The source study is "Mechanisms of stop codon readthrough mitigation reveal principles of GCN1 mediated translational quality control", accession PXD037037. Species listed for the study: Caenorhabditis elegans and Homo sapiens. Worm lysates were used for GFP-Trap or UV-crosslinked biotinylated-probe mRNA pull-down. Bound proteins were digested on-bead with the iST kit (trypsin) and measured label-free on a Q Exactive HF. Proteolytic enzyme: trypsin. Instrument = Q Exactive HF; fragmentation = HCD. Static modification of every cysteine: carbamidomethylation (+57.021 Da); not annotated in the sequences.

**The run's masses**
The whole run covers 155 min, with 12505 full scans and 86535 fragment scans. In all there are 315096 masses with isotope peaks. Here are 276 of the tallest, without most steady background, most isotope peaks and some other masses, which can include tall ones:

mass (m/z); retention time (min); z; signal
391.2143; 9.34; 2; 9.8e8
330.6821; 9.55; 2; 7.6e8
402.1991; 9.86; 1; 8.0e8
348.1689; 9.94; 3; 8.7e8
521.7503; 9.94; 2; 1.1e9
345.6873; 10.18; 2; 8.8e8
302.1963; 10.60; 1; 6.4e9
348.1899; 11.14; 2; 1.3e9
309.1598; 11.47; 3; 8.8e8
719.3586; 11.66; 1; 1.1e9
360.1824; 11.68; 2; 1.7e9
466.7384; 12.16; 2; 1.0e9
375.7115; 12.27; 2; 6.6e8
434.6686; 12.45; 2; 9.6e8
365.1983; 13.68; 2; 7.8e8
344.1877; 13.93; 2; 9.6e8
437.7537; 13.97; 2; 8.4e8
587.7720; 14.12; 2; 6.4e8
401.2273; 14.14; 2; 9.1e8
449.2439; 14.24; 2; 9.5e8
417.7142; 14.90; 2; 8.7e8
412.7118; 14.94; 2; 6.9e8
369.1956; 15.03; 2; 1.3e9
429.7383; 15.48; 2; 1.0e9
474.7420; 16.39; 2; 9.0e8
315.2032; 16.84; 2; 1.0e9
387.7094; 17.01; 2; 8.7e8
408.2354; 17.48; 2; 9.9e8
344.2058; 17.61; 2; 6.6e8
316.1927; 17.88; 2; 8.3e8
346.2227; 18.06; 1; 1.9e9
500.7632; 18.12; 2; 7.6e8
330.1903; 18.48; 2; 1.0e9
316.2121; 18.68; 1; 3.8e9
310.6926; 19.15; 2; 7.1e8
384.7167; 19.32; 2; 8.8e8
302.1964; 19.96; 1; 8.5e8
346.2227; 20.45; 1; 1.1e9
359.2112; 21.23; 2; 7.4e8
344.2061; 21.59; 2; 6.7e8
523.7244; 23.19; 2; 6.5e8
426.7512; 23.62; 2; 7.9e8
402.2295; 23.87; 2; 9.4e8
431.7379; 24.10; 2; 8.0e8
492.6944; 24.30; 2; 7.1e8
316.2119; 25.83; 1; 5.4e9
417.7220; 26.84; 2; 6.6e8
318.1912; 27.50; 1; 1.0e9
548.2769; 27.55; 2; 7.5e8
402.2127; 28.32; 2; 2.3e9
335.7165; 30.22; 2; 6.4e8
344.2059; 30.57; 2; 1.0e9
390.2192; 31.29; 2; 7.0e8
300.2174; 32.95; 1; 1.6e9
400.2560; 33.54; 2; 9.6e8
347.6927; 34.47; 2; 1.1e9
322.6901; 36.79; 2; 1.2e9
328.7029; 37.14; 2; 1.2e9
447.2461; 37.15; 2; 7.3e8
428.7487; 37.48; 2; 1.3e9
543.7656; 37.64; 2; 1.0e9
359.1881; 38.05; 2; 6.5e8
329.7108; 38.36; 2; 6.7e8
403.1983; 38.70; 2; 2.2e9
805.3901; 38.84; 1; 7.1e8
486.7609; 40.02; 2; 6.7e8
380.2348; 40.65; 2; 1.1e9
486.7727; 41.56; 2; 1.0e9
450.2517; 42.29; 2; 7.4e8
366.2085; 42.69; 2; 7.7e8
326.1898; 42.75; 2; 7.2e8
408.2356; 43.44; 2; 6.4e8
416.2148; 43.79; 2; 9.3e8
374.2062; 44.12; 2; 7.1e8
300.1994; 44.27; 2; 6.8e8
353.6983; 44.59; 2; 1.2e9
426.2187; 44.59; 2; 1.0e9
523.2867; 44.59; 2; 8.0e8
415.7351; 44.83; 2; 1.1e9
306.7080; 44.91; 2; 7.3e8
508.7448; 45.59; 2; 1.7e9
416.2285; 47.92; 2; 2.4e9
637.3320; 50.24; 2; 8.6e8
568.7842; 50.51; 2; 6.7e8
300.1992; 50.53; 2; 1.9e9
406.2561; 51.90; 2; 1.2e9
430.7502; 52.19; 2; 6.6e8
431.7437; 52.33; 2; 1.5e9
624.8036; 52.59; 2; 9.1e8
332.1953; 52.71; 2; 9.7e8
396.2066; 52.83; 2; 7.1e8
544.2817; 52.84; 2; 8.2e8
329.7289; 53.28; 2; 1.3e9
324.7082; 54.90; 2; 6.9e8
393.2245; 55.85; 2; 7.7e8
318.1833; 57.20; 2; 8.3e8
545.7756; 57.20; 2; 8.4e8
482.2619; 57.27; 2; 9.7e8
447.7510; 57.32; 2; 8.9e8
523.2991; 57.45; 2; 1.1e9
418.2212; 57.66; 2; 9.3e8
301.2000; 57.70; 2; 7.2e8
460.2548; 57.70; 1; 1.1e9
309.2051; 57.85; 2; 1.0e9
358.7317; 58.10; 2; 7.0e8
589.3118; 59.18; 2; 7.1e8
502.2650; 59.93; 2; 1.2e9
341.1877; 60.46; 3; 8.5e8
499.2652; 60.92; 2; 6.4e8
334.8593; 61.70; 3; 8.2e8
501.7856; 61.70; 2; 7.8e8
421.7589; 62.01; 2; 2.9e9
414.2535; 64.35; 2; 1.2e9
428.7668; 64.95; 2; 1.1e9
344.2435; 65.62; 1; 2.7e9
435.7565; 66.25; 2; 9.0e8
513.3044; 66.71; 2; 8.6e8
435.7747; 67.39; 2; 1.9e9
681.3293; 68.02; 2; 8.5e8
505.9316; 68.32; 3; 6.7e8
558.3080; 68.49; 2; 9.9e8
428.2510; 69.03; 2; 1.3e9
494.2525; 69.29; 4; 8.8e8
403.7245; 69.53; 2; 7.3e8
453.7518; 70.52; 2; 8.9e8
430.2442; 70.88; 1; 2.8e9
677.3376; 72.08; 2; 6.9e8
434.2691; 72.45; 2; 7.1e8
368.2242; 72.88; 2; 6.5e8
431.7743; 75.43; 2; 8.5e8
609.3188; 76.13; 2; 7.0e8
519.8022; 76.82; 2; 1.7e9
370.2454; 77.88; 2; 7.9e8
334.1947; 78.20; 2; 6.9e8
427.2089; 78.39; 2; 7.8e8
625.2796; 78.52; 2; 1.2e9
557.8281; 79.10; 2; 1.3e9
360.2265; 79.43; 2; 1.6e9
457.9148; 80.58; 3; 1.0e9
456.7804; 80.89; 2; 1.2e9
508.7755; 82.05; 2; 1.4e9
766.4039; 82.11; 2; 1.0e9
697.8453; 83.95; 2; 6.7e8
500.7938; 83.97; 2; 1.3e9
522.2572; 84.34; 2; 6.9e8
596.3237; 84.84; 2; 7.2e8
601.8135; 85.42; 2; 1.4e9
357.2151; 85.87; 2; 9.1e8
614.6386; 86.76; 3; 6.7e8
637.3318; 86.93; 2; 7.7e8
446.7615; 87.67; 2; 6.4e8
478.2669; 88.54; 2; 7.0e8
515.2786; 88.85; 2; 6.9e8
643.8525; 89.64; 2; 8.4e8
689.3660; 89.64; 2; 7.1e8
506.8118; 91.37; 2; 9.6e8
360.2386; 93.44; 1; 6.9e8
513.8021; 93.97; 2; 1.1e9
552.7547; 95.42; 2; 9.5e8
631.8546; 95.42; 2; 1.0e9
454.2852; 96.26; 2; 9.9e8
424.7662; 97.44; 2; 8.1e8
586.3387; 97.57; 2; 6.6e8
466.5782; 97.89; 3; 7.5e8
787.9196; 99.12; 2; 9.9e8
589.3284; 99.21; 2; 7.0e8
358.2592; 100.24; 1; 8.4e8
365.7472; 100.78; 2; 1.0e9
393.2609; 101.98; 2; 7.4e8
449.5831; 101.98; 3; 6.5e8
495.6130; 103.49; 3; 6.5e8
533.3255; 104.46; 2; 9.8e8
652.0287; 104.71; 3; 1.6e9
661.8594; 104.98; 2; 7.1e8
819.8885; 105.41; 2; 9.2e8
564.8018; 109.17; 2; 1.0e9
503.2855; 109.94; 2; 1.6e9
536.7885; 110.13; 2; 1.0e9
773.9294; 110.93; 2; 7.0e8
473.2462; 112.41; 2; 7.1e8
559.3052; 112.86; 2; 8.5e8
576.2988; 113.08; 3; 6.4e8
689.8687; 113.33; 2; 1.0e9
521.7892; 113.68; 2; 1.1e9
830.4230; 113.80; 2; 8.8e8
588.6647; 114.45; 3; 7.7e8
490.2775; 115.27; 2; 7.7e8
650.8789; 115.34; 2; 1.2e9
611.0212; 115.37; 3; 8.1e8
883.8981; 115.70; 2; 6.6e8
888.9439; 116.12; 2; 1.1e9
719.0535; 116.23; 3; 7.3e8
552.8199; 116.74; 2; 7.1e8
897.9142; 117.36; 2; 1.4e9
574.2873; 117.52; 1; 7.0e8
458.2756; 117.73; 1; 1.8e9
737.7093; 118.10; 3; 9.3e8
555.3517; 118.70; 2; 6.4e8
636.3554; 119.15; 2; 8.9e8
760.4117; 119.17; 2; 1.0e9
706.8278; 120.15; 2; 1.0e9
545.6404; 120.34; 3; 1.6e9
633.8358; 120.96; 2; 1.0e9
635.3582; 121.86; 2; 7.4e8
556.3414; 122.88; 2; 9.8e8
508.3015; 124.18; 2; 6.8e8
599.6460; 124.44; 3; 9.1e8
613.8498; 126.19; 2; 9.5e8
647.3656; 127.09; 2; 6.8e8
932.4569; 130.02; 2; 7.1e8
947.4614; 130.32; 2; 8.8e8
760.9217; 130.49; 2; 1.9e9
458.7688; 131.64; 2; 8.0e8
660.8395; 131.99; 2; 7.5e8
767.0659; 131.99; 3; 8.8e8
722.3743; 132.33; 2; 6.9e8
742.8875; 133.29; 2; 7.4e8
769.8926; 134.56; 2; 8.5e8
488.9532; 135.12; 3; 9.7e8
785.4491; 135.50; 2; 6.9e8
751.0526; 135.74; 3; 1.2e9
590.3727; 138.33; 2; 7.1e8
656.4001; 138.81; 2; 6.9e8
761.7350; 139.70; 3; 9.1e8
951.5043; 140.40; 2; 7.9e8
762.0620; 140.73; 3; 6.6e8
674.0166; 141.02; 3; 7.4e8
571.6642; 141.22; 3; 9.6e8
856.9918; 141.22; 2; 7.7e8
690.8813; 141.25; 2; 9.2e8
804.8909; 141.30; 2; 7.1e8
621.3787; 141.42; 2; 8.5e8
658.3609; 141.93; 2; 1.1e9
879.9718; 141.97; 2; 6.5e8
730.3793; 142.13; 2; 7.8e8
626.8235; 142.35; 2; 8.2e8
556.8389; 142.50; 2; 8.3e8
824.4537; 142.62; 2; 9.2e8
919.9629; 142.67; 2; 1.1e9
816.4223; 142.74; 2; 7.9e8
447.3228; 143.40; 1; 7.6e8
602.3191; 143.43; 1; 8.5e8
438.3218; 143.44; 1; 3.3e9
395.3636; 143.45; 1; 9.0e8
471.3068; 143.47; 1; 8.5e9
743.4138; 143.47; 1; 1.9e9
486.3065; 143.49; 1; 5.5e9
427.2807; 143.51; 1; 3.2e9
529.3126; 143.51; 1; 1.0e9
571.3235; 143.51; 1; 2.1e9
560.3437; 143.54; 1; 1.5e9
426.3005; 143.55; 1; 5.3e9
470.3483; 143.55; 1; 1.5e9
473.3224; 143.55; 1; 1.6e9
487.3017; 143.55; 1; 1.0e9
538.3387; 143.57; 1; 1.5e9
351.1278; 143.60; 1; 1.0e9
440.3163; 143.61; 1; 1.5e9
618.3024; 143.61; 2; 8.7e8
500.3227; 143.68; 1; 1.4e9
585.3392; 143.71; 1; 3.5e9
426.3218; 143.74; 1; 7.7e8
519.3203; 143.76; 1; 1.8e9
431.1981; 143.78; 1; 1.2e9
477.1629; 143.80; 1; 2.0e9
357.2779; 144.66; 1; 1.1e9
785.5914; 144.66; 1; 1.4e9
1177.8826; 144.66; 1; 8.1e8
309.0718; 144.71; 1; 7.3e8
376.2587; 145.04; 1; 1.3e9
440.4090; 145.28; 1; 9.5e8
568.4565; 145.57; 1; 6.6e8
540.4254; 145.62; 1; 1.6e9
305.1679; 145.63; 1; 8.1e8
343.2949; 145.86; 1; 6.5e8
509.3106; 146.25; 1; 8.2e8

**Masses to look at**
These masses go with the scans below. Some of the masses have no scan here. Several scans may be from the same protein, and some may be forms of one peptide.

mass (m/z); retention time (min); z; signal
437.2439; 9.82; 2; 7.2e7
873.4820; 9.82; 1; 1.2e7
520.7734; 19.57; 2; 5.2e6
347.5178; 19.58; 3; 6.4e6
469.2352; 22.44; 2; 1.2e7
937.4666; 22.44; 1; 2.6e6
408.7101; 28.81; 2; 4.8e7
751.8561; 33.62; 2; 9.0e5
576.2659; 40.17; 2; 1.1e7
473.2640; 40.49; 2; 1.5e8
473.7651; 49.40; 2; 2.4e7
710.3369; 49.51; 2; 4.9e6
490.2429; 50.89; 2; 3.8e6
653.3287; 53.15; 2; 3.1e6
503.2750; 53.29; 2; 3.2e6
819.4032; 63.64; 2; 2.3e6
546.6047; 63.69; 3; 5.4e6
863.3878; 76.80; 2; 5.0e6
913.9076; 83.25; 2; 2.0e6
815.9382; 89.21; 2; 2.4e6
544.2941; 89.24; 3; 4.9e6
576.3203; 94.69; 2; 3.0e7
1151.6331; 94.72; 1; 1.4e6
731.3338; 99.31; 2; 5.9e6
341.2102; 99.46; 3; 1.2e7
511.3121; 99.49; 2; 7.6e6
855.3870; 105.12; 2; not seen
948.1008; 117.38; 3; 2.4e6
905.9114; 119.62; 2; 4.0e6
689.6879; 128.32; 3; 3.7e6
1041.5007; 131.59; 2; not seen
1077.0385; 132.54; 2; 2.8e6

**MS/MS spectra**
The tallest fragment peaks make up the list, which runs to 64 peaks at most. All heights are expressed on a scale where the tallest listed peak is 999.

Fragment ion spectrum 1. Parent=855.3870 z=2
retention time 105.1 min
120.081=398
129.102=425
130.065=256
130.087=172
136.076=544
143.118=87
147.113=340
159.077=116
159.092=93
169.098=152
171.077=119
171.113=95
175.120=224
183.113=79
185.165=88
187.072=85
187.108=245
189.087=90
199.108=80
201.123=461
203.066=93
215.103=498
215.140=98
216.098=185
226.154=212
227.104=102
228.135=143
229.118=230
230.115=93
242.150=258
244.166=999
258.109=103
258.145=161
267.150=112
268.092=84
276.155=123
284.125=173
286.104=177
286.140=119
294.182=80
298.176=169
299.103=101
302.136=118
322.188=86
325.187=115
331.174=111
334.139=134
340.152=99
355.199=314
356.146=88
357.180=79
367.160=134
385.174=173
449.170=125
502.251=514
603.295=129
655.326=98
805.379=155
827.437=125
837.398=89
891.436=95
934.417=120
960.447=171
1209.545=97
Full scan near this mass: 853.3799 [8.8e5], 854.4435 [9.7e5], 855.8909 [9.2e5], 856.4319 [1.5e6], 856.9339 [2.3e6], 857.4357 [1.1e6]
Best hit: DIGSQFQEAMTPEEK
Probability correct: 99%
From: Vacuolar protein sorting-associated protein 13 (vps-13a, Q94010)
Annotated peaks:
  120.081 immonium F
  129.102 y1-H2O+
  130.087 y1-NH3+
  147.113 y1+
  201.123 a2+
  229.118 b2+
  258.145 a3+
  276.155 y2+
  286.140 b3+
  356.146 int(PEE)
  502.251 y4+
  603.295 y5+
  805.379 y7+
  934.417 y8+
  1209.545 y10+

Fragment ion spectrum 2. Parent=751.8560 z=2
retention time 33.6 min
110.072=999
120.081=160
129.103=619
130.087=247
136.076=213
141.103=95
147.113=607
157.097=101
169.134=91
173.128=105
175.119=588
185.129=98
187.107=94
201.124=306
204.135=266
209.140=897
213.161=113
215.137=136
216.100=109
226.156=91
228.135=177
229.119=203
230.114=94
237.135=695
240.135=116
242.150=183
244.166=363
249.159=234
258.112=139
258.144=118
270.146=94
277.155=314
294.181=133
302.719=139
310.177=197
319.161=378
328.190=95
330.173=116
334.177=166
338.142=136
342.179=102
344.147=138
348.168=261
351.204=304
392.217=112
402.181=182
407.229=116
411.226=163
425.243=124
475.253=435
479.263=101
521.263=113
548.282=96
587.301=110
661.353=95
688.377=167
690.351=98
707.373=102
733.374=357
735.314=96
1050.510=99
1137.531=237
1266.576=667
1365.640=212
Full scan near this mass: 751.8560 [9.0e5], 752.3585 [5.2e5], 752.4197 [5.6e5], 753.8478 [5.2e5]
Best hit: HVESSGNMLSNTAR
Probability correct: 99%
From: Vacuolar protein sorting-associated protein 13 (vps-13a, Q94010)
Annotated peaks:
  110.072 immonium H
  175.119 y1+
  209.140 a2+
  237.135 b2+
  330.173 y3-NH3+
  348.168 b3-H2O+
  548.282 y5+
  661.353 y6+
  1050.510 y10+
  1137.531 y11+
  1266.576 y12+
  1365.640 y13+

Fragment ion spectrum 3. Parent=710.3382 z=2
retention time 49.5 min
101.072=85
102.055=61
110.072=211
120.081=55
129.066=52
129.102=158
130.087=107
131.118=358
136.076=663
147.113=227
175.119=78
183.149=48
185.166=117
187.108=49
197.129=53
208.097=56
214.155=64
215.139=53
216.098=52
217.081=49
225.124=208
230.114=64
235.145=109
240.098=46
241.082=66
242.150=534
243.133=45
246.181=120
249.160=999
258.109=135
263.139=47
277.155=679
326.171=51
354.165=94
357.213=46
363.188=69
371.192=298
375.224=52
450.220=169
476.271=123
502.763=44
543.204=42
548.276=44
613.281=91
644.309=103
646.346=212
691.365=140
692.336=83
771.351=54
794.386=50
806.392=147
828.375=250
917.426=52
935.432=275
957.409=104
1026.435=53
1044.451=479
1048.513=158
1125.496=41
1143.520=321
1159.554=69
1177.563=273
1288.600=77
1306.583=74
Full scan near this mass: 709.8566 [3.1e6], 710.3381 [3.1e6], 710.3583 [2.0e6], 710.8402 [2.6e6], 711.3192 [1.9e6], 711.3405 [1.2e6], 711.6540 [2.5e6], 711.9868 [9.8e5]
Best hit: IYVSEGGTYSSEK
Probability correct: 99%
From: Vacuolar protein sorting-associated protein 13 (vps-13a, Q94010)
Annotated peaks:
  102.055 immonium E
  129.102 y1-H2O+
  130.087 y1-NH3+
  136.076 immonium Y
  147.113 y1+
  187.108 int(VS)
  216.098 int(GGT)
  217.081 int(SE)
  235.145 int(YV-CO)
  249.160 a2+
  263.139 int(YV)
  277.155 b2+
  363.188 y3+
  450.220 y4+
  613.281 y5+
  771.351 y7+
  828.375 y8+
  957.409 y9+
  1026.435 y10-H2O+
  1044.451 y10+
  1125.496 y11-H2O+
  1143.520 y11+
  1306.583 y12+

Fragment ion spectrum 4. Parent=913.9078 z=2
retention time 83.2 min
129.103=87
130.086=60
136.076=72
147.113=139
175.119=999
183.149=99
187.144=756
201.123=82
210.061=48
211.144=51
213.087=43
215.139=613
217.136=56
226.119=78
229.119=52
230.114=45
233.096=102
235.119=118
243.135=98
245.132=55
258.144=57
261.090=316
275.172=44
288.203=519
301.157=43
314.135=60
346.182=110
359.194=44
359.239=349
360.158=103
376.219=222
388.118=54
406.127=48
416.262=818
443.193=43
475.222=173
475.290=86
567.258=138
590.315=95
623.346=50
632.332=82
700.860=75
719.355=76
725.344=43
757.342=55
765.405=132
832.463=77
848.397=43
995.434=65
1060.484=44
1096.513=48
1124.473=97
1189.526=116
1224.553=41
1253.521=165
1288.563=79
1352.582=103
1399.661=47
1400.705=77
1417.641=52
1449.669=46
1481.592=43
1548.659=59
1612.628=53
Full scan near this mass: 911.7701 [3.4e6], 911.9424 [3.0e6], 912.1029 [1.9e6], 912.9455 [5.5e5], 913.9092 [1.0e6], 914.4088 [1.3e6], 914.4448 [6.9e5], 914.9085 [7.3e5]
Best hit: TIMEVEEM[+15.9949]EEDVTQK
Probability correct: 99%
From: Vacuolar protein sorting-associated protein 13 (vps-13a, Q94010)
Annotated peaks:
  129.103 y1-H2O+
  130.086 y1-NH3+
  147.113 y1+
  187.144 a2+
  215.139 b2+
  258.144 y2-NH3+
  275.172 y2+
  346.182 b3+
  359.194 y3-NH3+
  360.158 int(MEV)
  376.219 y3+
  388.118 int(EEM[+15.9949]-H2O)
  406.127 int(EEM[+15.9949])
  475.222 b4+
  475.290 y4+
  590.315 y5+
  719.355 y6+
  848.397 y7+
  995.434 y8+
  1060.484 y9-CH4SO+
  1124.473 y9+
  1189.526 y10-CH4SO+
  1253.521 y10+
  1352.582 y11+
  1417.641 y12-CH4SO+

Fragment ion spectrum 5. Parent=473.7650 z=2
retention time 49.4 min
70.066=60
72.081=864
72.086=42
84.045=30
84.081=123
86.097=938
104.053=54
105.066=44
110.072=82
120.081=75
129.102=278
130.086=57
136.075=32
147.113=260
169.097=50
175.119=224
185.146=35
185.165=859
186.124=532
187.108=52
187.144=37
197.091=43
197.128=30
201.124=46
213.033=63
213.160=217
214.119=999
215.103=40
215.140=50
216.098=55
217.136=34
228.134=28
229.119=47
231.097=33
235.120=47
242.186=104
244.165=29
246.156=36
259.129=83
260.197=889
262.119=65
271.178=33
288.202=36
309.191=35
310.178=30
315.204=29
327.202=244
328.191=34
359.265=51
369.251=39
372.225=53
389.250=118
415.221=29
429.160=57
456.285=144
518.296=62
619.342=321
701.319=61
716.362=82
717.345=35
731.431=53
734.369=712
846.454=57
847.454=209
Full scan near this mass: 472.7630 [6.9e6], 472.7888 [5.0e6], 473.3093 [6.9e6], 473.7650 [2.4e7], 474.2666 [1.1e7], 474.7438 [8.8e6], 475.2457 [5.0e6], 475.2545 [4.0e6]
Best hit: VLDTETIR
Probability correct: 99%
From: Vacuolar protein sorting-associated protein 13 (vps-13a, Q94010)
Annotated peaks:
  72.081 immonium V
  84.045 immonium E-H2O
  86.097 immonium L/I
  175.119 y1+
  185.165 a2+
  187.144 int(TI-CO)
  197.128 int(TI-H2O)
  201.124 int(LD-CO)
  213.160 b2+
  215.140 int(TI)
  229.119 int(LD)
  231.097 int(TE)
  271.178 y2-NH3+
  288.202 y2+
  310.178 y5++
  328.191 b3+
  372.225 y3-NH3+
  389.250 y3+
  415.221 y7-H2O++
  518.296 y4+
  619.342 y5+
  716.362 y6-H2O+
  717.345 y6-NH3+
  734.369 y6+
  847.454 y7+

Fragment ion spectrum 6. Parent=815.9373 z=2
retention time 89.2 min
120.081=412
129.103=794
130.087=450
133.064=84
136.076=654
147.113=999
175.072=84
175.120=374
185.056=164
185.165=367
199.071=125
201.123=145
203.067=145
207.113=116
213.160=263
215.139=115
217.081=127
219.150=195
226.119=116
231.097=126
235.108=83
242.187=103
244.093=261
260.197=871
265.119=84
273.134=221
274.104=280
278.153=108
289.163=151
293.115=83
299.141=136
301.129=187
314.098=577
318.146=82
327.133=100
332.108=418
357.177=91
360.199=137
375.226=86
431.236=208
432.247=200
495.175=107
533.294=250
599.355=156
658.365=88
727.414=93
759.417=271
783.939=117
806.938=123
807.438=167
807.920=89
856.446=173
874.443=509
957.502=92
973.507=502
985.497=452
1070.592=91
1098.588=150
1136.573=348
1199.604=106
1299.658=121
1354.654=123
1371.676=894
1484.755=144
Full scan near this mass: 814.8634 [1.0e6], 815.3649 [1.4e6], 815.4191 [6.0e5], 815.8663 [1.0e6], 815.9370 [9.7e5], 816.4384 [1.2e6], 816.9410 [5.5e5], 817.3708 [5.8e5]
Best hit: RLSIEQEEITGDLK
Probability correct: 99%
From: Vacuolar protein sorting-associated protein 13 (vps-13a, Q94010)
Annotated peaks:
  129.103 y1-H2O+
  130.087 y1-NH3+
  147.113 y1+
  242.187 y2-H2O+
  260.197 y2+
  274.104 int(TGD)
  375.226 y3+
  432.247 y4+
  533.294 y5+
  599.355 b5+
  727.414 b6+
  806.938 precursor-H2O++
  807.438 precursor-NH3++
  856.446 b7+
  957.502 a8+
  985.497 b8+
  1070.592 a9+
  1098.588 b9+
  1199.604 b10+
  1354.654 b12-NH3+
  1371.676 b12+
  1484.755 b13+
Probable co-eluting peptide: DSEYYVDTNIAAGGR/2 at m/z 815.87, with y1+ 175.120, b2+ 203.067, y3+ 289.163, b3+ 332.108, y4+ 360.199, y5+ 431.236, b4+ 495.175, y7+ 658.365, y8+ 759.417, y9+ 874.443, y10+ 973.507, y11+ 1136.573

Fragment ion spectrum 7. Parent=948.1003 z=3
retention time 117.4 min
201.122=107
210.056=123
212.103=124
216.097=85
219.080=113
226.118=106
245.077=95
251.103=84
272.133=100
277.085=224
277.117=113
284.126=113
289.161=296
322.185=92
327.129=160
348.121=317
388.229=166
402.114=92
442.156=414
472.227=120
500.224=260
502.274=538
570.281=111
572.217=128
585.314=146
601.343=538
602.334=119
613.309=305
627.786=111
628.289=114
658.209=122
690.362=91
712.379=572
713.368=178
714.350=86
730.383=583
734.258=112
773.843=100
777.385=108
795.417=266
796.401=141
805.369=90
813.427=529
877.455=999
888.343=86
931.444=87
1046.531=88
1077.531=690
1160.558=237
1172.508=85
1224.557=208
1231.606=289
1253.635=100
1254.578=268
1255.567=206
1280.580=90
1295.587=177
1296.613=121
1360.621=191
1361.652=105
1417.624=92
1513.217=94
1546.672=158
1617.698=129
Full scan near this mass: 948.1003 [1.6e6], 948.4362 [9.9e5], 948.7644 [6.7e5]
Best hit: YQAHLVTPNDDYEAM[+15.9949]EAFEVNVNR picked at isotope +1
Probability correct: 99%
From: Vacuolar protein sorting-associated protein 13 (vps-13a, Q94010)
Annotated peaks:
  201.122 int(VT)
  212.103 int(PN)
  219.080 int(AM[+15.9949])
  272.133 y2-NH3+
  277.085 int(M[+15.9949]E)
  277.117 int(FE)
  289.161 y2+
  322.185 int(AHL)
  327.129 int(PND)
  348.121 int(EAM[+15.9949])
  388.229 y3+
  442.156 int(PNDD)
  472.227 a4+
  500.224 b4+
  502.274 y4+
  570.281 b10++
  585.314 a5+
  601.343 y5+
  613.309 b5+
  627.786 b11++
  628.289 b11++ isotope
  712.379 b6+
  713.368 y6-NH3+
  730.383 y6+
  734.258 int(PNDDYE)
  773.843 b13++
  795.417 b7-H2O+
  796.401 b7-NH3+
  813.427 b7+
  877.455 y7+
  1077.531 y9+
  1224.557 y10+
  1231.606 y11-CH4SO+
  1254.578 b11+
  1295.587 y11+
  1417.624 b12+
  1546.672 b13+
  1617.698 b14+

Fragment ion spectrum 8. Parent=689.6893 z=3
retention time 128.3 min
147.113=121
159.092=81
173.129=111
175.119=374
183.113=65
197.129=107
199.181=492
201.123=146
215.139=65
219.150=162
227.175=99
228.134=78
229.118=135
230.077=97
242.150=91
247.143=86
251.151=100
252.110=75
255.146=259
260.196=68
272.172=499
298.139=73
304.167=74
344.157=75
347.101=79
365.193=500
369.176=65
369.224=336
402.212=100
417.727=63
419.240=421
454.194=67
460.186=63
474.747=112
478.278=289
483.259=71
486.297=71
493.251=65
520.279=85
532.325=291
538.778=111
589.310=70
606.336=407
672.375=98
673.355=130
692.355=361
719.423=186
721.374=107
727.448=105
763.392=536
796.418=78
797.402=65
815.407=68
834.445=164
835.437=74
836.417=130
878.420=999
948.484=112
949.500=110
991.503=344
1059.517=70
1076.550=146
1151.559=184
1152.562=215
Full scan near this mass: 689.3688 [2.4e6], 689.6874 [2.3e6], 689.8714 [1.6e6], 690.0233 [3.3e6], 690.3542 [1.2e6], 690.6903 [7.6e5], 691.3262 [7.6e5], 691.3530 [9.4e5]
Best hit: INHIQIDNQLDACIFPR
Probability correct: 99%
From: Vacuolar protein sorting-associated protein 13 (vps-13a, Q94010)
Annotated peaks:
  175.119 y1+
  201.123 int(ID-CO)
  228.134 b2+
  229.118 int(ID)
  230.077 int(DN)
  242.150 int(IQ)
  251.151 int(HI)
  252.110 int(NH)
  255.146 y2-NH3+
  272.172 y2+
  347.101 int(DAC)
  365.193 b3+
  402.212 y3-NH3+
  417.727 b7++
  419.240 y3+
  460.186 int(LDAC)
  474.747 b8++
  478.278 b4+
  493.251 int(NHIQ)
  532.325 y4+
  538.778 b9++
  589.310 b5-NH3+
  606.336 b5+
  692.355 y5+
  719.423 b6+
  763.392 y6+
  834.445 b7+
  878.420 y7+
  948.484 b8+
  991.503 y8+
  1059.517 b9-NH3+
  1076.550 b9+

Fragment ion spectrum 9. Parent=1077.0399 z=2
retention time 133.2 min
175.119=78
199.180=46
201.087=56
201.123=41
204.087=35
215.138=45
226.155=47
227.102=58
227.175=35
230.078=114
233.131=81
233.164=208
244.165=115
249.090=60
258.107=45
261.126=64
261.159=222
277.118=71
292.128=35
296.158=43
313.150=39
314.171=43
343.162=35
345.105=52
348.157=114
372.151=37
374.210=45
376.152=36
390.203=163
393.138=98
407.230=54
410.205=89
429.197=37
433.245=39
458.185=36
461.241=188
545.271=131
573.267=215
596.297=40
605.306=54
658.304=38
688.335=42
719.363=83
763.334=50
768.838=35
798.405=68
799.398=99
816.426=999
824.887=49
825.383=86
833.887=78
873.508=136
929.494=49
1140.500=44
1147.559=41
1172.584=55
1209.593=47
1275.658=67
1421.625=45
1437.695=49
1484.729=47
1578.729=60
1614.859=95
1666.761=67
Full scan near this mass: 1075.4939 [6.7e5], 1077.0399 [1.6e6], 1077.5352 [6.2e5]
Best hit: LFEAIDYQENIPPTNYPK picked at isotope +1
Probability correct: 99%
From: Vacuolar protein sorting-associated protein 13 (vps-13a, Q94010)
Annotated peaks:
  201.087 int(EA)
  226.155 y2-H2O+
  233.164 a2+
  244.165 y2+
  258.107 int(QE)
  261.159 b2+
  277.118 int(FE)
  292.128 int(YQ)
  296.158 int(PPT)
  313.150 int(PTN)
  314.171 int(EAI)
  348.157 int(FEA)
  372.151 int(QEN)
  390.203 b3+
  407.230 y3+
  410.205 int(PPTN)
  429.197 int(EAID)
  433.245 a4+
  461.241 b4+
  573.267 int(PPTNY)
  719.363 y6+
  798.405 y7-H2O+
  799.398 y7-NH3+
  816.426 y7+
  929.494 y8+
  1172.584 y10+
  1578.729 y13+

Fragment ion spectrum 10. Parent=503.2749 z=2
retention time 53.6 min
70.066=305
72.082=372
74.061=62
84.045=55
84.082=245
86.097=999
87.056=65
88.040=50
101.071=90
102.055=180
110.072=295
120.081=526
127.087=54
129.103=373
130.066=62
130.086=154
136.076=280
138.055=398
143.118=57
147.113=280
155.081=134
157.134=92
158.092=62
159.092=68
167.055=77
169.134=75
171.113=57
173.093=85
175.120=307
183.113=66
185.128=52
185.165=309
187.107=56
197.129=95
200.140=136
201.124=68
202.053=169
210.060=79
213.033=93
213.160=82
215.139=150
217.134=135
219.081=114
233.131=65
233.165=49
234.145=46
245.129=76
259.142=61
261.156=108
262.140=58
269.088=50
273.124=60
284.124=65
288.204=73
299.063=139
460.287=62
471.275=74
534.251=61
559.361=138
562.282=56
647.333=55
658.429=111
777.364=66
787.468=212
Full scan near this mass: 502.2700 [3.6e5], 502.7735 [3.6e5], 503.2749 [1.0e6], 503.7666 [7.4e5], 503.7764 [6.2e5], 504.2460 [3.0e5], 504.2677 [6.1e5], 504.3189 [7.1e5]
Best hit: AM[+15.9949]EVVATLR
Probability correct: 99%
From: Vacuolar protein sorting-associated protein 13 (vps-13a, Q94010)
Annotated peaks:
  72.082 immonium V
  74.061 immonium T
  84.045 immonium E-H2O
  86.097 immonium L/I
  102.055 immonium E
  155.081 b2-CH4SO+
  158.092 y1-NH3+
  175.120 y1+
  219.081 b2+
  284.124 b3-CH4SO+
  288.204 y2+
  460.287 y4+
  471.275 precursor-CH4SO++
  559.361 y5+
  658.429 y6+
  787.468 y7+

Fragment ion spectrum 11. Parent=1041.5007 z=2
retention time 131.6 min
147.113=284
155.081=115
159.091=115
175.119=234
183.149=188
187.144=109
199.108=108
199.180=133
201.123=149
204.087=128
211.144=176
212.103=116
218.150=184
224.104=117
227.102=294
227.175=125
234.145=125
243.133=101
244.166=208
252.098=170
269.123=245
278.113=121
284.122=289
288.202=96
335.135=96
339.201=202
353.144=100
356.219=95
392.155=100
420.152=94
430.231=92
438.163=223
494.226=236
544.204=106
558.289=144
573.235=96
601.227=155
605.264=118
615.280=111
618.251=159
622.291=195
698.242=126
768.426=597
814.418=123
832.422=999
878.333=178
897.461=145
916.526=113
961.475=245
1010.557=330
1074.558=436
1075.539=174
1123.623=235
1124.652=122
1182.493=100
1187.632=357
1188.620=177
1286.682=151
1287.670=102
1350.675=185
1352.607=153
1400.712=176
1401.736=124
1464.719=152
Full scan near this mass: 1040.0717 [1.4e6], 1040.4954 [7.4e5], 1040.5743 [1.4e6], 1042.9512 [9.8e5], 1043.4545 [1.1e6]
Best hit: NGPEGYNYILEPIQM[+15.9949]EAK
Probability correct: 99%
From: Vacuolar protein sorting-associated protein 13 (vps-13a, Q94010)
Annotated peaks:
  147.113 y1+
  155.081 int(GP)
  183.149 int(PI-CO)
  199.108 int(PE-CO)
  199.180 int(IL-CO)
  201.123 y2-NH3+
  211.144 int(PI)
  218.150 y2+
  227.102 int(PE)
  227.175 int(IL)
  243.133 int(LE)
  252.098 b3-NH3+
  269.123 b3+
  278.113 int(YN)
  284.122 int(GPE)
  335.135 int(GYN)
  339.201 int(PIQ)
  356.219 int(ILE)
  430.231 y4-CH4SO+
  438.163 b5-NH3+
  494.226 y4+
  558.289 y5-CH4SO+
  601.227 b6-NH3+
  605.264 y5-NH3+
  615.280 int(PIQM[+15.9949]E)
  618.251 b6+
  622.291 y5+
  768.426 y7-CH4SO+
  814.418 y13++
  832.422 y7+
  878.333 b8-NH3+
  897.461 y8-CH4SO+
  961.475 y8+
  1010.557 y9-CH4SO+
  1074.558 y9+
  1187.632 y10+
  1350.675 y11+
  1464.719 y12+

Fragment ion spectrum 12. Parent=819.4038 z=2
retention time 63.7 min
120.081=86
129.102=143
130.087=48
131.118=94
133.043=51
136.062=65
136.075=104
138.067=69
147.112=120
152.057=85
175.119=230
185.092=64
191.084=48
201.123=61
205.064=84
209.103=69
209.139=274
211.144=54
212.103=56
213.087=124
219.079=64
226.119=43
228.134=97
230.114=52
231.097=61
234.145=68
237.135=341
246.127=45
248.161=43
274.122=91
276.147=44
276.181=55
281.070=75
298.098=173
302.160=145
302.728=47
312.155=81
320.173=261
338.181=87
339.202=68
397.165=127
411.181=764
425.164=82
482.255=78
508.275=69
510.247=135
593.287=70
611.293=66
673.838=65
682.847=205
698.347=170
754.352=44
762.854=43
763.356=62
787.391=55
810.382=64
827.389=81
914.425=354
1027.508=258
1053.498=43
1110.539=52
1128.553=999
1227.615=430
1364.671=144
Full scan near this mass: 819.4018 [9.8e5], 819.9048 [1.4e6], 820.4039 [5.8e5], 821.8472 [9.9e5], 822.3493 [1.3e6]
Best hit: ICHVTLSETASTYR
Probability correct: 99%
From: Vacuolar protein sorting-associated protein 13 (vps-13a, Q94010)
Annotated peaks:
  133.043 immonium C(cam)
  136.075 immonium Y
  175.119 y1+
  201.123 int(VT)
  209.139 int(HV-CO)
  213.087 int(ET-H2O)
  231.097 int(ET)
  237.135 int(HV)
  246.127 a2+
  274.122 b2+
  298.098 int(CH)
  320.173 y2-H2O+
  338.181 y2+
  397.165 int(CHV)
  411.181 b3+
  482.255 a4+
  510.247 b4+
  593.287 b5-H2O+
  611.293 b5+
  673.838 y12-H2O++
  682.847 y12++
  698.347 y6+
  754.352 y13-NH3++
  762.854 y13++
  763.356 y13++ isotope
  810.382 precursor-H2O++
  827.389 y7+
  914.425 y8+
  1027.508 y9+
  1110.539 y10-H2O+
  1128.553 y10+
  1227.615 y11+
  1364.671 y12+

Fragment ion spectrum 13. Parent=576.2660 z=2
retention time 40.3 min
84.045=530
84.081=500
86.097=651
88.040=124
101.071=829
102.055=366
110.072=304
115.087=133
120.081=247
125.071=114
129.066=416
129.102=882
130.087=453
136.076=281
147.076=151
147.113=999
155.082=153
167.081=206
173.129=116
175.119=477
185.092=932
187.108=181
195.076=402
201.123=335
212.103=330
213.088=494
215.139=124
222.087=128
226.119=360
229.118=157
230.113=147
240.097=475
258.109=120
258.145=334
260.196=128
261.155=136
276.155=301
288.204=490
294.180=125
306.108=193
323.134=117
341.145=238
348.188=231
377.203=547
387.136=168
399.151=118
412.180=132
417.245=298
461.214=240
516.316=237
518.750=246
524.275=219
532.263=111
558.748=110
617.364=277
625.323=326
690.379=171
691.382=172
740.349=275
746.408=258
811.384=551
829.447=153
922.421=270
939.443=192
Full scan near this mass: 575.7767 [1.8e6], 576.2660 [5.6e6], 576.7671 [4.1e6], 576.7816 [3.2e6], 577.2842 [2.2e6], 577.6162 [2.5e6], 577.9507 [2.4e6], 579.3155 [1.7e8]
Best hit: DPQADTFTEK
Probability correct: 99%
From: Vacuolar protein sorting-associated protein 13 (vps-13a, Q94010)
Annotated peaks:
  84.045 immonium E-H2O
  84.081 immonium K-NH3
  88.040 a1+
  101.071 immonium Q
  102.055 immonium E
  120.081 immonium F
  129.102 y1-H2O+
  130.087 y1-NH3+
  147.113 y1+
  185.092 a2+
  195.076 b2-H2O+
  213.088 b2+
  258.145 y2-H2O+
  276.155 y2+
  323.134 b3-H2O+
  341.145 b3+
  377.203 y3+
  412.180 b4+
  461.214 y8-H2O++
  518.750 y9++
  524.275 y4+
  625.323 y5+
  740.349 y6+
  811.384 y7+
  922.421 y8-NH3+
  939.443 y8+

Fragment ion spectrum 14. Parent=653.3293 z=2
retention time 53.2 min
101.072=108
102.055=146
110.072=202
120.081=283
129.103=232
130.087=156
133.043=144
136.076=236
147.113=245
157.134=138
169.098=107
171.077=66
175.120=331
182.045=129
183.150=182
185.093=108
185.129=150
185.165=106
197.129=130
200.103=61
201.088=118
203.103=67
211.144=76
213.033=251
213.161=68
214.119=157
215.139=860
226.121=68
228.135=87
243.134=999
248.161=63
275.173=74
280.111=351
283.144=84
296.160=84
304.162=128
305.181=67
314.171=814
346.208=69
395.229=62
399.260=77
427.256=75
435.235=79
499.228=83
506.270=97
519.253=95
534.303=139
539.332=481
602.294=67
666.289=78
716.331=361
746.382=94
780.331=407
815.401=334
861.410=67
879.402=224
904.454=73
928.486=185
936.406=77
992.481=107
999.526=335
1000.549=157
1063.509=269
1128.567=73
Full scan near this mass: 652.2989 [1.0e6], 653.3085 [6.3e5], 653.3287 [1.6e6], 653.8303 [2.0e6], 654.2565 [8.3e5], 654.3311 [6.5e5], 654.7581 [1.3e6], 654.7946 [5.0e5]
Best hit: IEALVNM[+15.9949]NTER
Probability correct: 99%
From: Vacuolar protein sorting-associated protein 13 (vps-13a, Q94010)
Annotated peaks:
  102.055 immonium E
  175.120 y1+
  215.139 a2+
  243.134 b2+
  296.160 b3-H2O+
  304.162 y2+
  314.171 b3+
  399.260 a4+
  427.256 b4+
  519.253 y4+
  602.294 y5-CH4SO+
  666.289 y5+
  716.331 y6-CH4SO+
  780.331 y6+
  815.401 y7-CH4SO+
  879.402 y7+
  928.486 y8-CH4SO+
  992.481 y8+
  999.526 y9-CH4SO+
  1128.567 y10-CH4SO+

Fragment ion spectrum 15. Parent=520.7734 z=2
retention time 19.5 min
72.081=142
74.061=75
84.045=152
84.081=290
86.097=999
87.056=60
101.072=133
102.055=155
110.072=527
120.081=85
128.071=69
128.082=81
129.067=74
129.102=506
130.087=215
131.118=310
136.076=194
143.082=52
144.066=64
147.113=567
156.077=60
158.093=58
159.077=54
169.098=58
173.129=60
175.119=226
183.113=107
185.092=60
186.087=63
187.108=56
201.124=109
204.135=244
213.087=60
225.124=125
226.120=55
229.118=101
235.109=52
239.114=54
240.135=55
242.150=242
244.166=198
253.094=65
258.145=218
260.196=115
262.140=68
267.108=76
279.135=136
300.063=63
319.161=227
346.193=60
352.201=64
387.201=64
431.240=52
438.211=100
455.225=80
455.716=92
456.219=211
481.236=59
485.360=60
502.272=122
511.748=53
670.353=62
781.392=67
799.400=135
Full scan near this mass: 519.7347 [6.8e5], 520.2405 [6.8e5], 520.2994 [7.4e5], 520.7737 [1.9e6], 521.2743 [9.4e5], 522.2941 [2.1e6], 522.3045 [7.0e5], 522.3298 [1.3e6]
Best hit: LQETIHN[+0.9840]GK
Probability correct: 99%
From: Vacuolar protein sorting-associated protein 13 (vps-13a, Q94010)
Annotated peaks:
  74.061 immonium T
  84.045 immonium E-H2O
  84.081 immonium K-NH3
  86.097 immonium L/I
  101.072 immonium Q
  102.055 immonium E
  110.072 immonium H
  129.102 y1-H2O+
  130.087 y1-NH3+
  147.113 y1+
  187.108 y2-NH3+
  204.135 y2+
  225.124 b2-NH3+
  242.150 b2+
  253.094 int(HN[+0.9840])
  319.161 y3+
  352.201 int(TIH)
  438.211 y4-H2O+
  455.225 y8-H2O++
  455.716 y8-NH3++
  456.219 y4+
  670.353 y6+
  781.392 y7-H2O+
  799.400 y7+

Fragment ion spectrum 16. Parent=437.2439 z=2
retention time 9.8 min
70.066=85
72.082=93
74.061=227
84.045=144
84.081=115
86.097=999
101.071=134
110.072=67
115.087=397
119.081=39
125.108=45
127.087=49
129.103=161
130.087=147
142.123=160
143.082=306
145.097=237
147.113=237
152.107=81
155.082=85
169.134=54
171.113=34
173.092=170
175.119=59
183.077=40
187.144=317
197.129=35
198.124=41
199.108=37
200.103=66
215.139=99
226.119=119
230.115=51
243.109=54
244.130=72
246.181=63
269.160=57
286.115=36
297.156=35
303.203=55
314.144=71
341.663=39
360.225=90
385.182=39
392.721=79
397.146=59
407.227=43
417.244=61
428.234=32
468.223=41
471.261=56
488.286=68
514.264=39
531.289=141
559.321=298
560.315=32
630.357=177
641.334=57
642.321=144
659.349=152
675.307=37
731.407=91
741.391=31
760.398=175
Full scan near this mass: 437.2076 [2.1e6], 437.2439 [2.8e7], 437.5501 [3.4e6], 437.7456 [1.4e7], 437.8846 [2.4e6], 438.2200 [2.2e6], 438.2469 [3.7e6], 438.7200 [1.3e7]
Best hit: AATAAQNVK
Probability correct: 99%
From: Vacuolar protein sorting-associated protein 13 (vps-13a, Q94010)
Annotated peaks:
  72.082 immonium V
  74.061 immonium T
  84.045 immonium Q-NH3
  84.081 immonium K-NH3
  101.071 immonium Q
  115.087 a2+
  129.103 y1-H2O+
  130.087 y1-NH3+
  143.082 b2+
  147.113 y1+
  226.119 b3-H2O+
  244.130 b3+
  246.181 y2+
  297.156 b4-H2O+
  314.144 int(AQN)
  360.225 y3+
  385.182 int(AAQN)
  392.721 y8-H2O++
  428.234 precursor-H2O++
  471.261 y4-NH3+
  488.286 y4+
  514.264 b6+
  559.321 y5+
  630.357 y6+
  731.407 y7+

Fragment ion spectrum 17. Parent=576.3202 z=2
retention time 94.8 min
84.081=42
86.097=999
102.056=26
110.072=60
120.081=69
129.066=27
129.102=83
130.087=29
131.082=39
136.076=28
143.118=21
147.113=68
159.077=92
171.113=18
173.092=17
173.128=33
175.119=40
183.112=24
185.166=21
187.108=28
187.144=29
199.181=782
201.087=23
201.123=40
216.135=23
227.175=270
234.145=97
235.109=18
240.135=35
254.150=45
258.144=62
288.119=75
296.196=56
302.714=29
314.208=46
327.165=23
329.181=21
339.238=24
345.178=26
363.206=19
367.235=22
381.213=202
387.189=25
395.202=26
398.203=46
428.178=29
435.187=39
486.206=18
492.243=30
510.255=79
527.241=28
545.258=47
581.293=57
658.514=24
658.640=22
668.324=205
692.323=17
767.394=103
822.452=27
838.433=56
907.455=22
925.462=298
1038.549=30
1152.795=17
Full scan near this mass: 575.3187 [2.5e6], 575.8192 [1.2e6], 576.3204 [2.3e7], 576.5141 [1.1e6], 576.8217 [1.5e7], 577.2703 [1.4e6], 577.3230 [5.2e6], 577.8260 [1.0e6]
Best hit: LLSAVSAEFSK
Probability correct: 99%
From: Vacuolar protein sorting-associated protein 13 (vps-13a, Q94010)
Annotated peaks:
  84.081 immonium K-NH3
  86.097 immonium L/I
  102.056 immonium E
  120.081 immonium F
  129.102 y1-H2O+
  130.087 y1-NH3+
  131.082 int(SA-CO)
  143.118 int(AV-CO)
  147.113 y1+
  159.077 int(SA)
  171.113 int(AV)
  173.092 int(AE-CO)
  173.128 int(LS-CO)
  183.112 int(LS-H2O)
  187.108 int(VS)
  199.181 a2+
  201.087 int(AE)
  201.123 int(LS)
  216.135 y2-H2O+
  227.175 b2+
  234.145 y2+
  235.109 int(FS)
  240.135 int(SAV-H2O)
  258.144 int(SAV)
  288.119 int(SAE)
  296.196 b3-H2O+
  314.208 b3+
  329.181 int(AVSA)
  345.178 int(SAVS)
  363.206 y3-H2O+
  367.235 b4-H2O+
  381.213 y3+
  387.189 int(VSAE)
  435.187 int(SAEF)
  492.243 y4-H2O+
  510.255 y4+
  581.293 y5+
  668.324 y6+
  767.394 y7+
  838.433 y8+
  907.455 y9-H2O+
  925.462 y9+
  1038.549 y10+

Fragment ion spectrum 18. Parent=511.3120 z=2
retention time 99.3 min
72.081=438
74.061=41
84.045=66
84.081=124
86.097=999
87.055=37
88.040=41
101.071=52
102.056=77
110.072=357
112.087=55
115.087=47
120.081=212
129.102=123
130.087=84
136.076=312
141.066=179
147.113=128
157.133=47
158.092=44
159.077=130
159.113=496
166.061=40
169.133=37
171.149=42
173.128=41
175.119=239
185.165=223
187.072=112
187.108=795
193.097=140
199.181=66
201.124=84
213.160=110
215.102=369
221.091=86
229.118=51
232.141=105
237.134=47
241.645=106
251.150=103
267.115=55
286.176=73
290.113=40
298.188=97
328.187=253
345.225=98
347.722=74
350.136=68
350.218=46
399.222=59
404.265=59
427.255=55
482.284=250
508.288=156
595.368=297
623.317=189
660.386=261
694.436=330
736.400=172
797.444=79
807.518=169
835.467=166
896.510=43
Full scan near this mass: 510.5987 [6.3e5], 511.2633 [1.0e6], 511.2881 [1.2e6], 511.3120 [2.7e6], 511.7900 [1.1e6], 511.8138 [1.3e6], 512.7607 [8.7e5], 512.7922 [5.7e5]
Best hit: DVIVLHLGR
Probability correct: 99%
From: Vacuolar protein sorting-associated protein 13 (vps-13a, Q94010)
Annotated peaks:
  72.081 immonium V
  86.097 immonium L/I
  88.040 a1+
  110.072 immonium H
  112.087 immonium R-NH3
  158.092 y1-NH3+
  175.119 y1+
  185.165 int(VI-CO)
  187.108 a2+
  213.160 int(VI)
  215.102 b2+
  232.141 y2+
  241.645 y4++
  251.150 int(LH)
  298.188 y5++
  328.187 b3+
  345.225 y3+
  347.722 y6++
  350.218 int(VLH)
  404.265 y7++
  427.255 b4+
  482.284 y4+
  595.368 y5+
  694.436 y6+
  807.518 y7+
Probable co-eluting peptide: SVVLDLYGR/2 at m/z 511.29, with b3+ 286.176, y4+ 508.288, y5+ 623.317, y6+ 736.400, y7+ 835.467

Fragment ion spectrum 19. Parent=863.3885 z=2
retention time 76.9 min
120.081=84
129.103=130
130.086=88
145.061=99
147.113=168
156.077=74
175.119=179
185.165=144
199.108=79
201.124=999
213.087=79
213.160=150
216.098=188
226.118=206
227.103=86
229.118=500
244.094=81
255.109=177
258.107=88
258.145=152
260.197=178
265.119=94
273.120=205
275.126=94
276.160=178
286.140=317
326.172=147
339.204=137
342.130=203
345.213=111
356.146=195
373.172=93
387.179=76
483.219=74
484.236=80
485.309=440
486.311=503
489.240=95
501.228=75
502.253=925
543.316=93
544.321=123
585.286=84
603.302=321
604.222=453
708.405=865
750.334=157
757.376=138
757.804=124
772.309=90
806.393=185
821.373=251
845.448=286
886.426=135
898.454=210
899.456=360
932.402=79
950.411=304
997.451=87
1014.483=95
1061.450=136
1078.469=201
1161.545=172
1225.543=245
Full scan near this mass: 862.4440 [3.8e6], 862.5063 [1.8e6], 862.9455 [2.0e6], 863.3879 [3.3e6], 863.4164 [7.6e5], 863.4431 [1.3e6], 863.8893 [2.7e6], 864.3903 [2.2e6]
Compared with scan 1, this peptide measures about 16.00 Da heavier. Shared peaks include that scan's b2+, b3+, y1+, y4+ and y5+. Moved by the same mass: scan 1's y7+ to 821.373, y8+ to 950.411, y10+ to 1225.543.
Best hit: DIGSQFQEAM[+15.9949]TPEEK
Probability correct: 99%
From: Vacuolar protein sorting-associated protein 13 (vps-13a, Q94010)
Annotated peaks:
  120.081 immonium F
  129.103 y1-H2O+
  130.086 y1-NH3+
  145.061 int(GS)
  147.113 y1+
  199.108 int(TP)
  201.124 a2+
  216.098 int(SQ)
  227.103 int(PE)
  229.118 b2+
  255.109 int(GSQ-H2O)
  258.107 int(QE)
  258.145 a3+
  273.120 int(GSQ)
  286.140 b3+
  356.146 int(PEE)
  373.172 b4+
  483.219 b5-H2O+
  484.236 y4-H2O+
  501.228 b5+
  502.253 y4+
  585.286 y5-H2O+
  603.302 y5+
  750.334 y6+
  757.376 y7-CH4SO+
  821.373 y7+
  932.402 y8-H2O+
  950.411 y8+
  1061.450 y9-NH3+
  1078.469 y9+
  1161.545 y10-CH4SO+
  1225.543 y10+

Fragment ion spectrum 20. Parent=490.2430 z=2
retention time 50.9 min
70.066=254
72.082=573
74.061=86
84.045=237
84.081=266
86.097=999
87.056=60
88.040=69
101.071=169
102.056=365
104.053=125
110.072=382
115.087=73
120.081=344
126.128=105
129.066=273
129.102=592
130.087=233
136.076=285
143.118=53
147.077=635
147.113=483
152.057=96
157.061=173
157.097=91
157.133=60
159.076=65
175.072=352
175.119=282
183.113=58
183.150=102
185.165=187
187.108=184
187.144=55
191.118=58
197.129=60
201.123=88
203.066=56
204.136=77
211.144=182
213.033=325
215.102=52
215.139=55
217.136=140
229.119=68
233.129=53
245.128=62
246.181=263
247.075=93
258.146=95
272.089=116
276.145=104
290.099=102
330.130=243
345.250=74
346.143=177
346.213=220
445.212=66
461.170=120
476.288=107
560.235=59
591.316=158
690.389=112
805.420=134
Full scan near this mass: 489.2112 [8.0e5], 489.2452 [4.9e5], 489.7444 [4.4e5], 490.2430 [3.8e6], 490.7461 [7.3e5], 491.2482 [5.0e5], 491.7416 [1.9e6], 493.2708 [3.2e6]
Best hit: SSDVDMVVK
Probability correct: 99%
From: Vacuolar protein sorting-associated protein 13 (vps-13a, Q94010)
Annotated peaks:
  72.082 immonium V
  84.081 immonium K-NH3
  88.040 immonium D
  104.053 immonium M
  129.102 y1-H2O+
  130.087 y1-NH3+
  147.077 a2+
  147.113 y1+
  157.061 b2-H2O+
  175.072 b2+
  246.181 y2+
  272.089 b3-H2O+
  290.099 b3+
  330.130 int(DVD)
  345.250 y3+
  346.143 int(VDM)
  445.212 int(VDMV)
  461.170 int(DVDM)
  476.288 y4+
  591.316 y5+
  690.389 y6+
  805.420 y7+

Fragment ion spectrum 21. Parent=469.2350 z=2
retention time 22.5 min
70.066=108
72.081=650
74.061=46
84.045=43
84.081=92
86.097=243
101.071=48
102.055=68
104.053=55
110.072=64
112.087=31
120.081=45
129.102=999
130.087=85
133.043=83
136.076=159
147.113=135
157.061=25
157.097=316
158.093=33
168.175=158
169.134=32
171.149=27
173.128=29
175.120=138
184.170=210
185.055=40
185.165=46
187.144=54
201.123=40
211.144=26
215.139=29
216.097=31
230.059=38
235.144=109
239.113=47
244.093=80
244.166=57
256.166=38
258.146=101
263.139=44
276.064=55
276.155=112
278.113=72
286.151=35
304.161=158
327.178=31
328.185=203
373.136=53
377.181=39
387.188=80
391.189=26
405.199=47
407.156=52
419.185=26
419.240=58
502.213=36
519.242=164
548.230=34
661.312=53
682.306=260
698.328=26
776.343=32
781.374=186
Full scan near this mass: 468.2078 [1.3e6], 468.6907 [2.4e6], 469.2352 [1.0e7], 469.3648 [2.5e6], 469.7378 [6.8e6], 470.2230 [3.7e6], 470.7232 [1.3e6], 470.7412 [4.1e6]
Best hit: GVVYNEEK
Probability correct: 99%
From: Vacuolar protein sorting-associated protein 13 (vps-13a, Q94010)
Annotated peaks:
  72.081 immonium V
  84.045 immonium E-H2O
  84.081 immonium K-NH3
  102.055 immonium E
  129.102 a2+
  130.087 y1-NH3+
  136.076 immonium Y
  147.113 y1+
  157.097 b2+
  216.097 int(NE-CO)
  235.144 int(VY-CO)
  244.093 int(NE)
  256.166 b3+
  258.146 y2-H2O+
  263.139 int(VY)
  276.155 y2+
  278.113 int(YN)
  373.136 int(NEE)
  377.181 int(VYN)
  387.188 y3-H2O+
  391.189 y6++
  405.199 y3+
  407.156 int(YNE)
  502.213 y4-NH3+
  519.242 y4+
  682.306 y5+
  781.374 y6+

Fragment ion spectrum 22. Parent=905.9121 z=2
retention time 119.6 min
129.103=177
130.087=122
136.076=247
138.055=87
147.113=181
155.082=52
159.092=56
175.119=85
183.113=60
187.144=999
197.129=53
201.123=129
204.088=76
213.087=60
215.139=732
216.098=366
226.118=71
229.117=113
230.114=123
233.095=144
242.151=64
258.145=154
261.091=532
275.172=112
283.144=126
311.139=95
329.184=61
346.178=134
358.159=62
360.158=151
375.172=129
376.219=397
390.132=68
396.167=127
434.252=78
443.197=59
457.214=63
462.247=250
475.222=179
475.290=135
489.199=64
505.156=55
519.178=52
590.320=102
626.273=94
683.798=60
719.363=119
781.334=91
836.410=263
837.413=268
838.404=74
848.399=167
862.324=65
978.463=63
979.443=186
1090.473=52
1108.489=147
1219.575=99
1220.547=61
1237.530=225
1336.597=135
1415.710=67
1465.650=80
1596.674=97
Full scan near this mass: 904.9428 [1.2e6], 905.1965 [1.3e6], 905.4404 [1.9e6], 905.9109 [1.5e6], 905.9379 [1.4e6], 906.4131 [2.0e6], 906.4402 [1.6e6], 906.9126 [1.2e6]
Compared with scan 4, the neutral mass is about 15.99 Da lighter. Shared peaks include scan 4's b4+, y1+, y2+, y3+, y4+, y5+, y6+ and y7+. Moved by the same mass: that scan's y8+ to 979.443, y9+ to 1108.489, y10+ to 1237.530, y11+ to 1336.597.
Best hit: TIMEVEEMEEDVTQK
Probability correct: 99%
From: Vacuolar protein sorting-associated protein 13 (vps-13a, Q94010)
Annotated peaks:
  129.103 y1-H2O+
  130.087 y1-NH3+
  147.113 y1+
  183.113 int(VT-H2O)
  187.144 a2+
  197.129 b2-H2O+
  201.123 int(VT)
  215.139 b2+
  229.117 int(EV)
  230.114 int(TQ)
  233.095 int(ME-CO)
  258.145 y2-NH3+
  261.091 int(ME)
  275.172 y2+
  329.184 int(VTQ)
  346.178 b3+
  358.159 int(EVE)
  360.158 int(MEV)
  376.219 y3+
  390.132 int(EEM)
  457.214 b4-H2O+
  475.222 b4+
  475.290 y4+
  489.199 int(MEVE)
  519.178 int(EEME)
  590.320 y5+
  719.363 y6+
  848.399 y7+
  979.443 y8+
  1090.473 y9-H2O+
  1108.489 y9+
  1237.530 y10+
  1336.597 y11+
  1465.650 y12+
  1596.674 y13+

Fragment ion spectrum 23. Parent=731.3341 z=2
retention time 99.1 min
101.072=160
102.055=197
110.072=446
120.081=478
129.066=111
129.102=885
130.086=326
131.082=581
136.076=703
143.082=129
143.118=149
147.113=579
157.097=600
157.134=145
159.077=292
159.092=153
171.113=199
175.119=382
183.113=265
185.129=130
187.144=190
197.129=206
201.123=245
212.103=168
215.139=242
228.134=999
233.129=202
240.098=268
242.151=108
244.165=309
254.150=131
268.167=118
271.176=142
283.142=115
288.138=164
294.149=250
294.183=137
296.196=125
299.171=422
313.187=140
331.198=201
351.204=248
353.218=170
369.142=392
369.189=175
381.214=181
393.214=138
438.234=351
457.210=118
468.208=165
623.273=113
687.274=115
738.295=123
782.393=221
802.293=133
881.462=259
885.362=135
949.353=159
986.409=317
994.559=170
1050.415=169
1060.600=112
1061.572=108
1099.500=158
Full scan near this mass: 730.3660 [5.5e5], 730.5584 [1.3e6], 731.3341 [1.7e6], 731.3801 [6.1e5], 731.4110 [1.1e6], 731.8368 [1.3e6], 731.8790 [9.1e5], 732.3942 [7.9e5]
Best hit: GVAALTFDDDYM[+15.9949]K
Probability correct: 99%
From: Vacuolar protein sorting-associated protein 13 (vps-13a, Q94010)
Annotated peaks:
  120.081 immonium F
  129.102 a2+
  130.086 y1-NH3+
  136.076 immonium Y
  147.113 y1+
  157.097 b2+
  228.134 b3+
  242.151 int(VAA)
  271.176 a4+
  294.149 y2+
  299.171 b4+
  393.214 y3-CH4SO+
  457.210 y3+
  738.295 y6-CH4SO+
  802.293 y6+
  885.362 y7-CH4SO+
  949.353 y7+
  986.409 y8-CH4SO+
  1050.415 y8+
  1099.500 y9-CH4SO+

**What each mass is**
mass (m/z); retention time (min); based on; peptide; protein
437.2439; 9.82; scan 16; AATAAQNVK; vps-13a
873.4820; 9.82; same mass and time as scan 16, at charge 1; AATAAQNVK; vps-13a
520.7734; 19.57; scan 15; LQETIHN[+0.9840]GK; vps-13a
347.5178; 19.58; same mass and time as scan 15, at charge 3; LQETIHN[+0.9840]GK; vps-13a
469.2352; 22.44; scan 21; GVVYNEEK; vps-13a
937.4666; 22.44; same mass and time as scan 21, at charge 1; GVVYNEEK; vps-13a
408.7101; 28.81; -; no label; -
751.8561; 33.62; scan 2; HVESSGNMLSNTAR; vps-13a
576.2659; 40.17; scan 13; DPQADTFTEK; vps-13a
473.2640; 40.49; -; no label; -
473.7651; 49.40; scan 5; VLDTETIR; vps-13a
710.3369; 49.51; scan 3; IYVSEGGTYSSEK; vps-13a
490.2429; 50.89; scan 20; SSDVDMVVK; vps-13a
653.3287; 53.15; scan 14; IEALVNM[+15.9949]NTER; vps-13a
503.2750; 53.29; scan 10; AM[+15.9949]EVVATLR; vps-13a
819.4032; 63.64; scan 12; ICHVTLSETASTYR; vps-13a
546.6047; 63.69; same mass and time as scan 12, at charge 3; ICHVTLSETASTYR; vps-13a
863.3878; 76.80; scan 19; DIGSQFQEAM[+15.9949]TPEEK; vps-13a
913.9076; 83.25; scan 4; TIMEVEEM[+15.9949]EEDVTQK; vps-13a
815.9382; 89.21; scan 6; RLSIEQEEITGDLK; vps-13a
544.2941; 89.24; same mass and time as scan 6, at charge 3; RLSIEQEEITGDLK; vps-13a
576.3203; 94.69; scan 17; LLSAVSAEFSK; vps-13a
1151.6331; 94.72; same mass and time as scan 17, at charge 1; LLSAVSAEFSK; vps-13a
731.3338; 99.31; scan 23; GVAALTFDDDYM[+15.9949]K; vps-13a
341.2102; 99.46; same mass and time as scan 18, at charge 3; DVIVLHLGR; vps-13a
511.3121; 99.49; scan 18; DVIVLHLGR; vps-13a
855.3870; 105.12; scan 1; DIGSQFQEAMTPEEK; vps-13a
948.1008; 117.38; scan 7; YQAHLVTPNDDYEAM[+15.9949]EAFEVNVNR picked at isotope +1; vps-13a
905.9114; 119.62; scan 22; TIMEVEEMEEDVTQK; vps-13a
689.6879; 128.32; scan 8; INHIQIDNQLDACIFPR; vps-13a
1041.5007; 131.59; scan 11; NGPEGYNYILEPIQM[+15.9949]EAK; vps-13a
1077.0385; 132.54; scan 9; LFEAIDYQENIPPTNYPK picked at isotope +1; vps-13a

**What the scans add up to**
- Scans 1, 2, 3, 4, 5, 6, 7, 8, 9, 10, 11, 12, 13, 14, 15, 16, 17, 18, 19, 20, 21, 22 and 23: 21 peptides of Vacuolar protein sorting-associated protein 13 (vps-13a, Q94010). These scans cover residues 95-102, 130-139, 233-259, 450-464, 467-484, 646-658, 809-823, 1081-1089, 1134-1142, 1186-1194, 1225-1233, 1640-1650, 1673-1683, 1912-1919, 1950-1963, 2243-2256, 2624-2647, 2685-2701, 2785-2798 and 2970-2982 of its 3212 residues.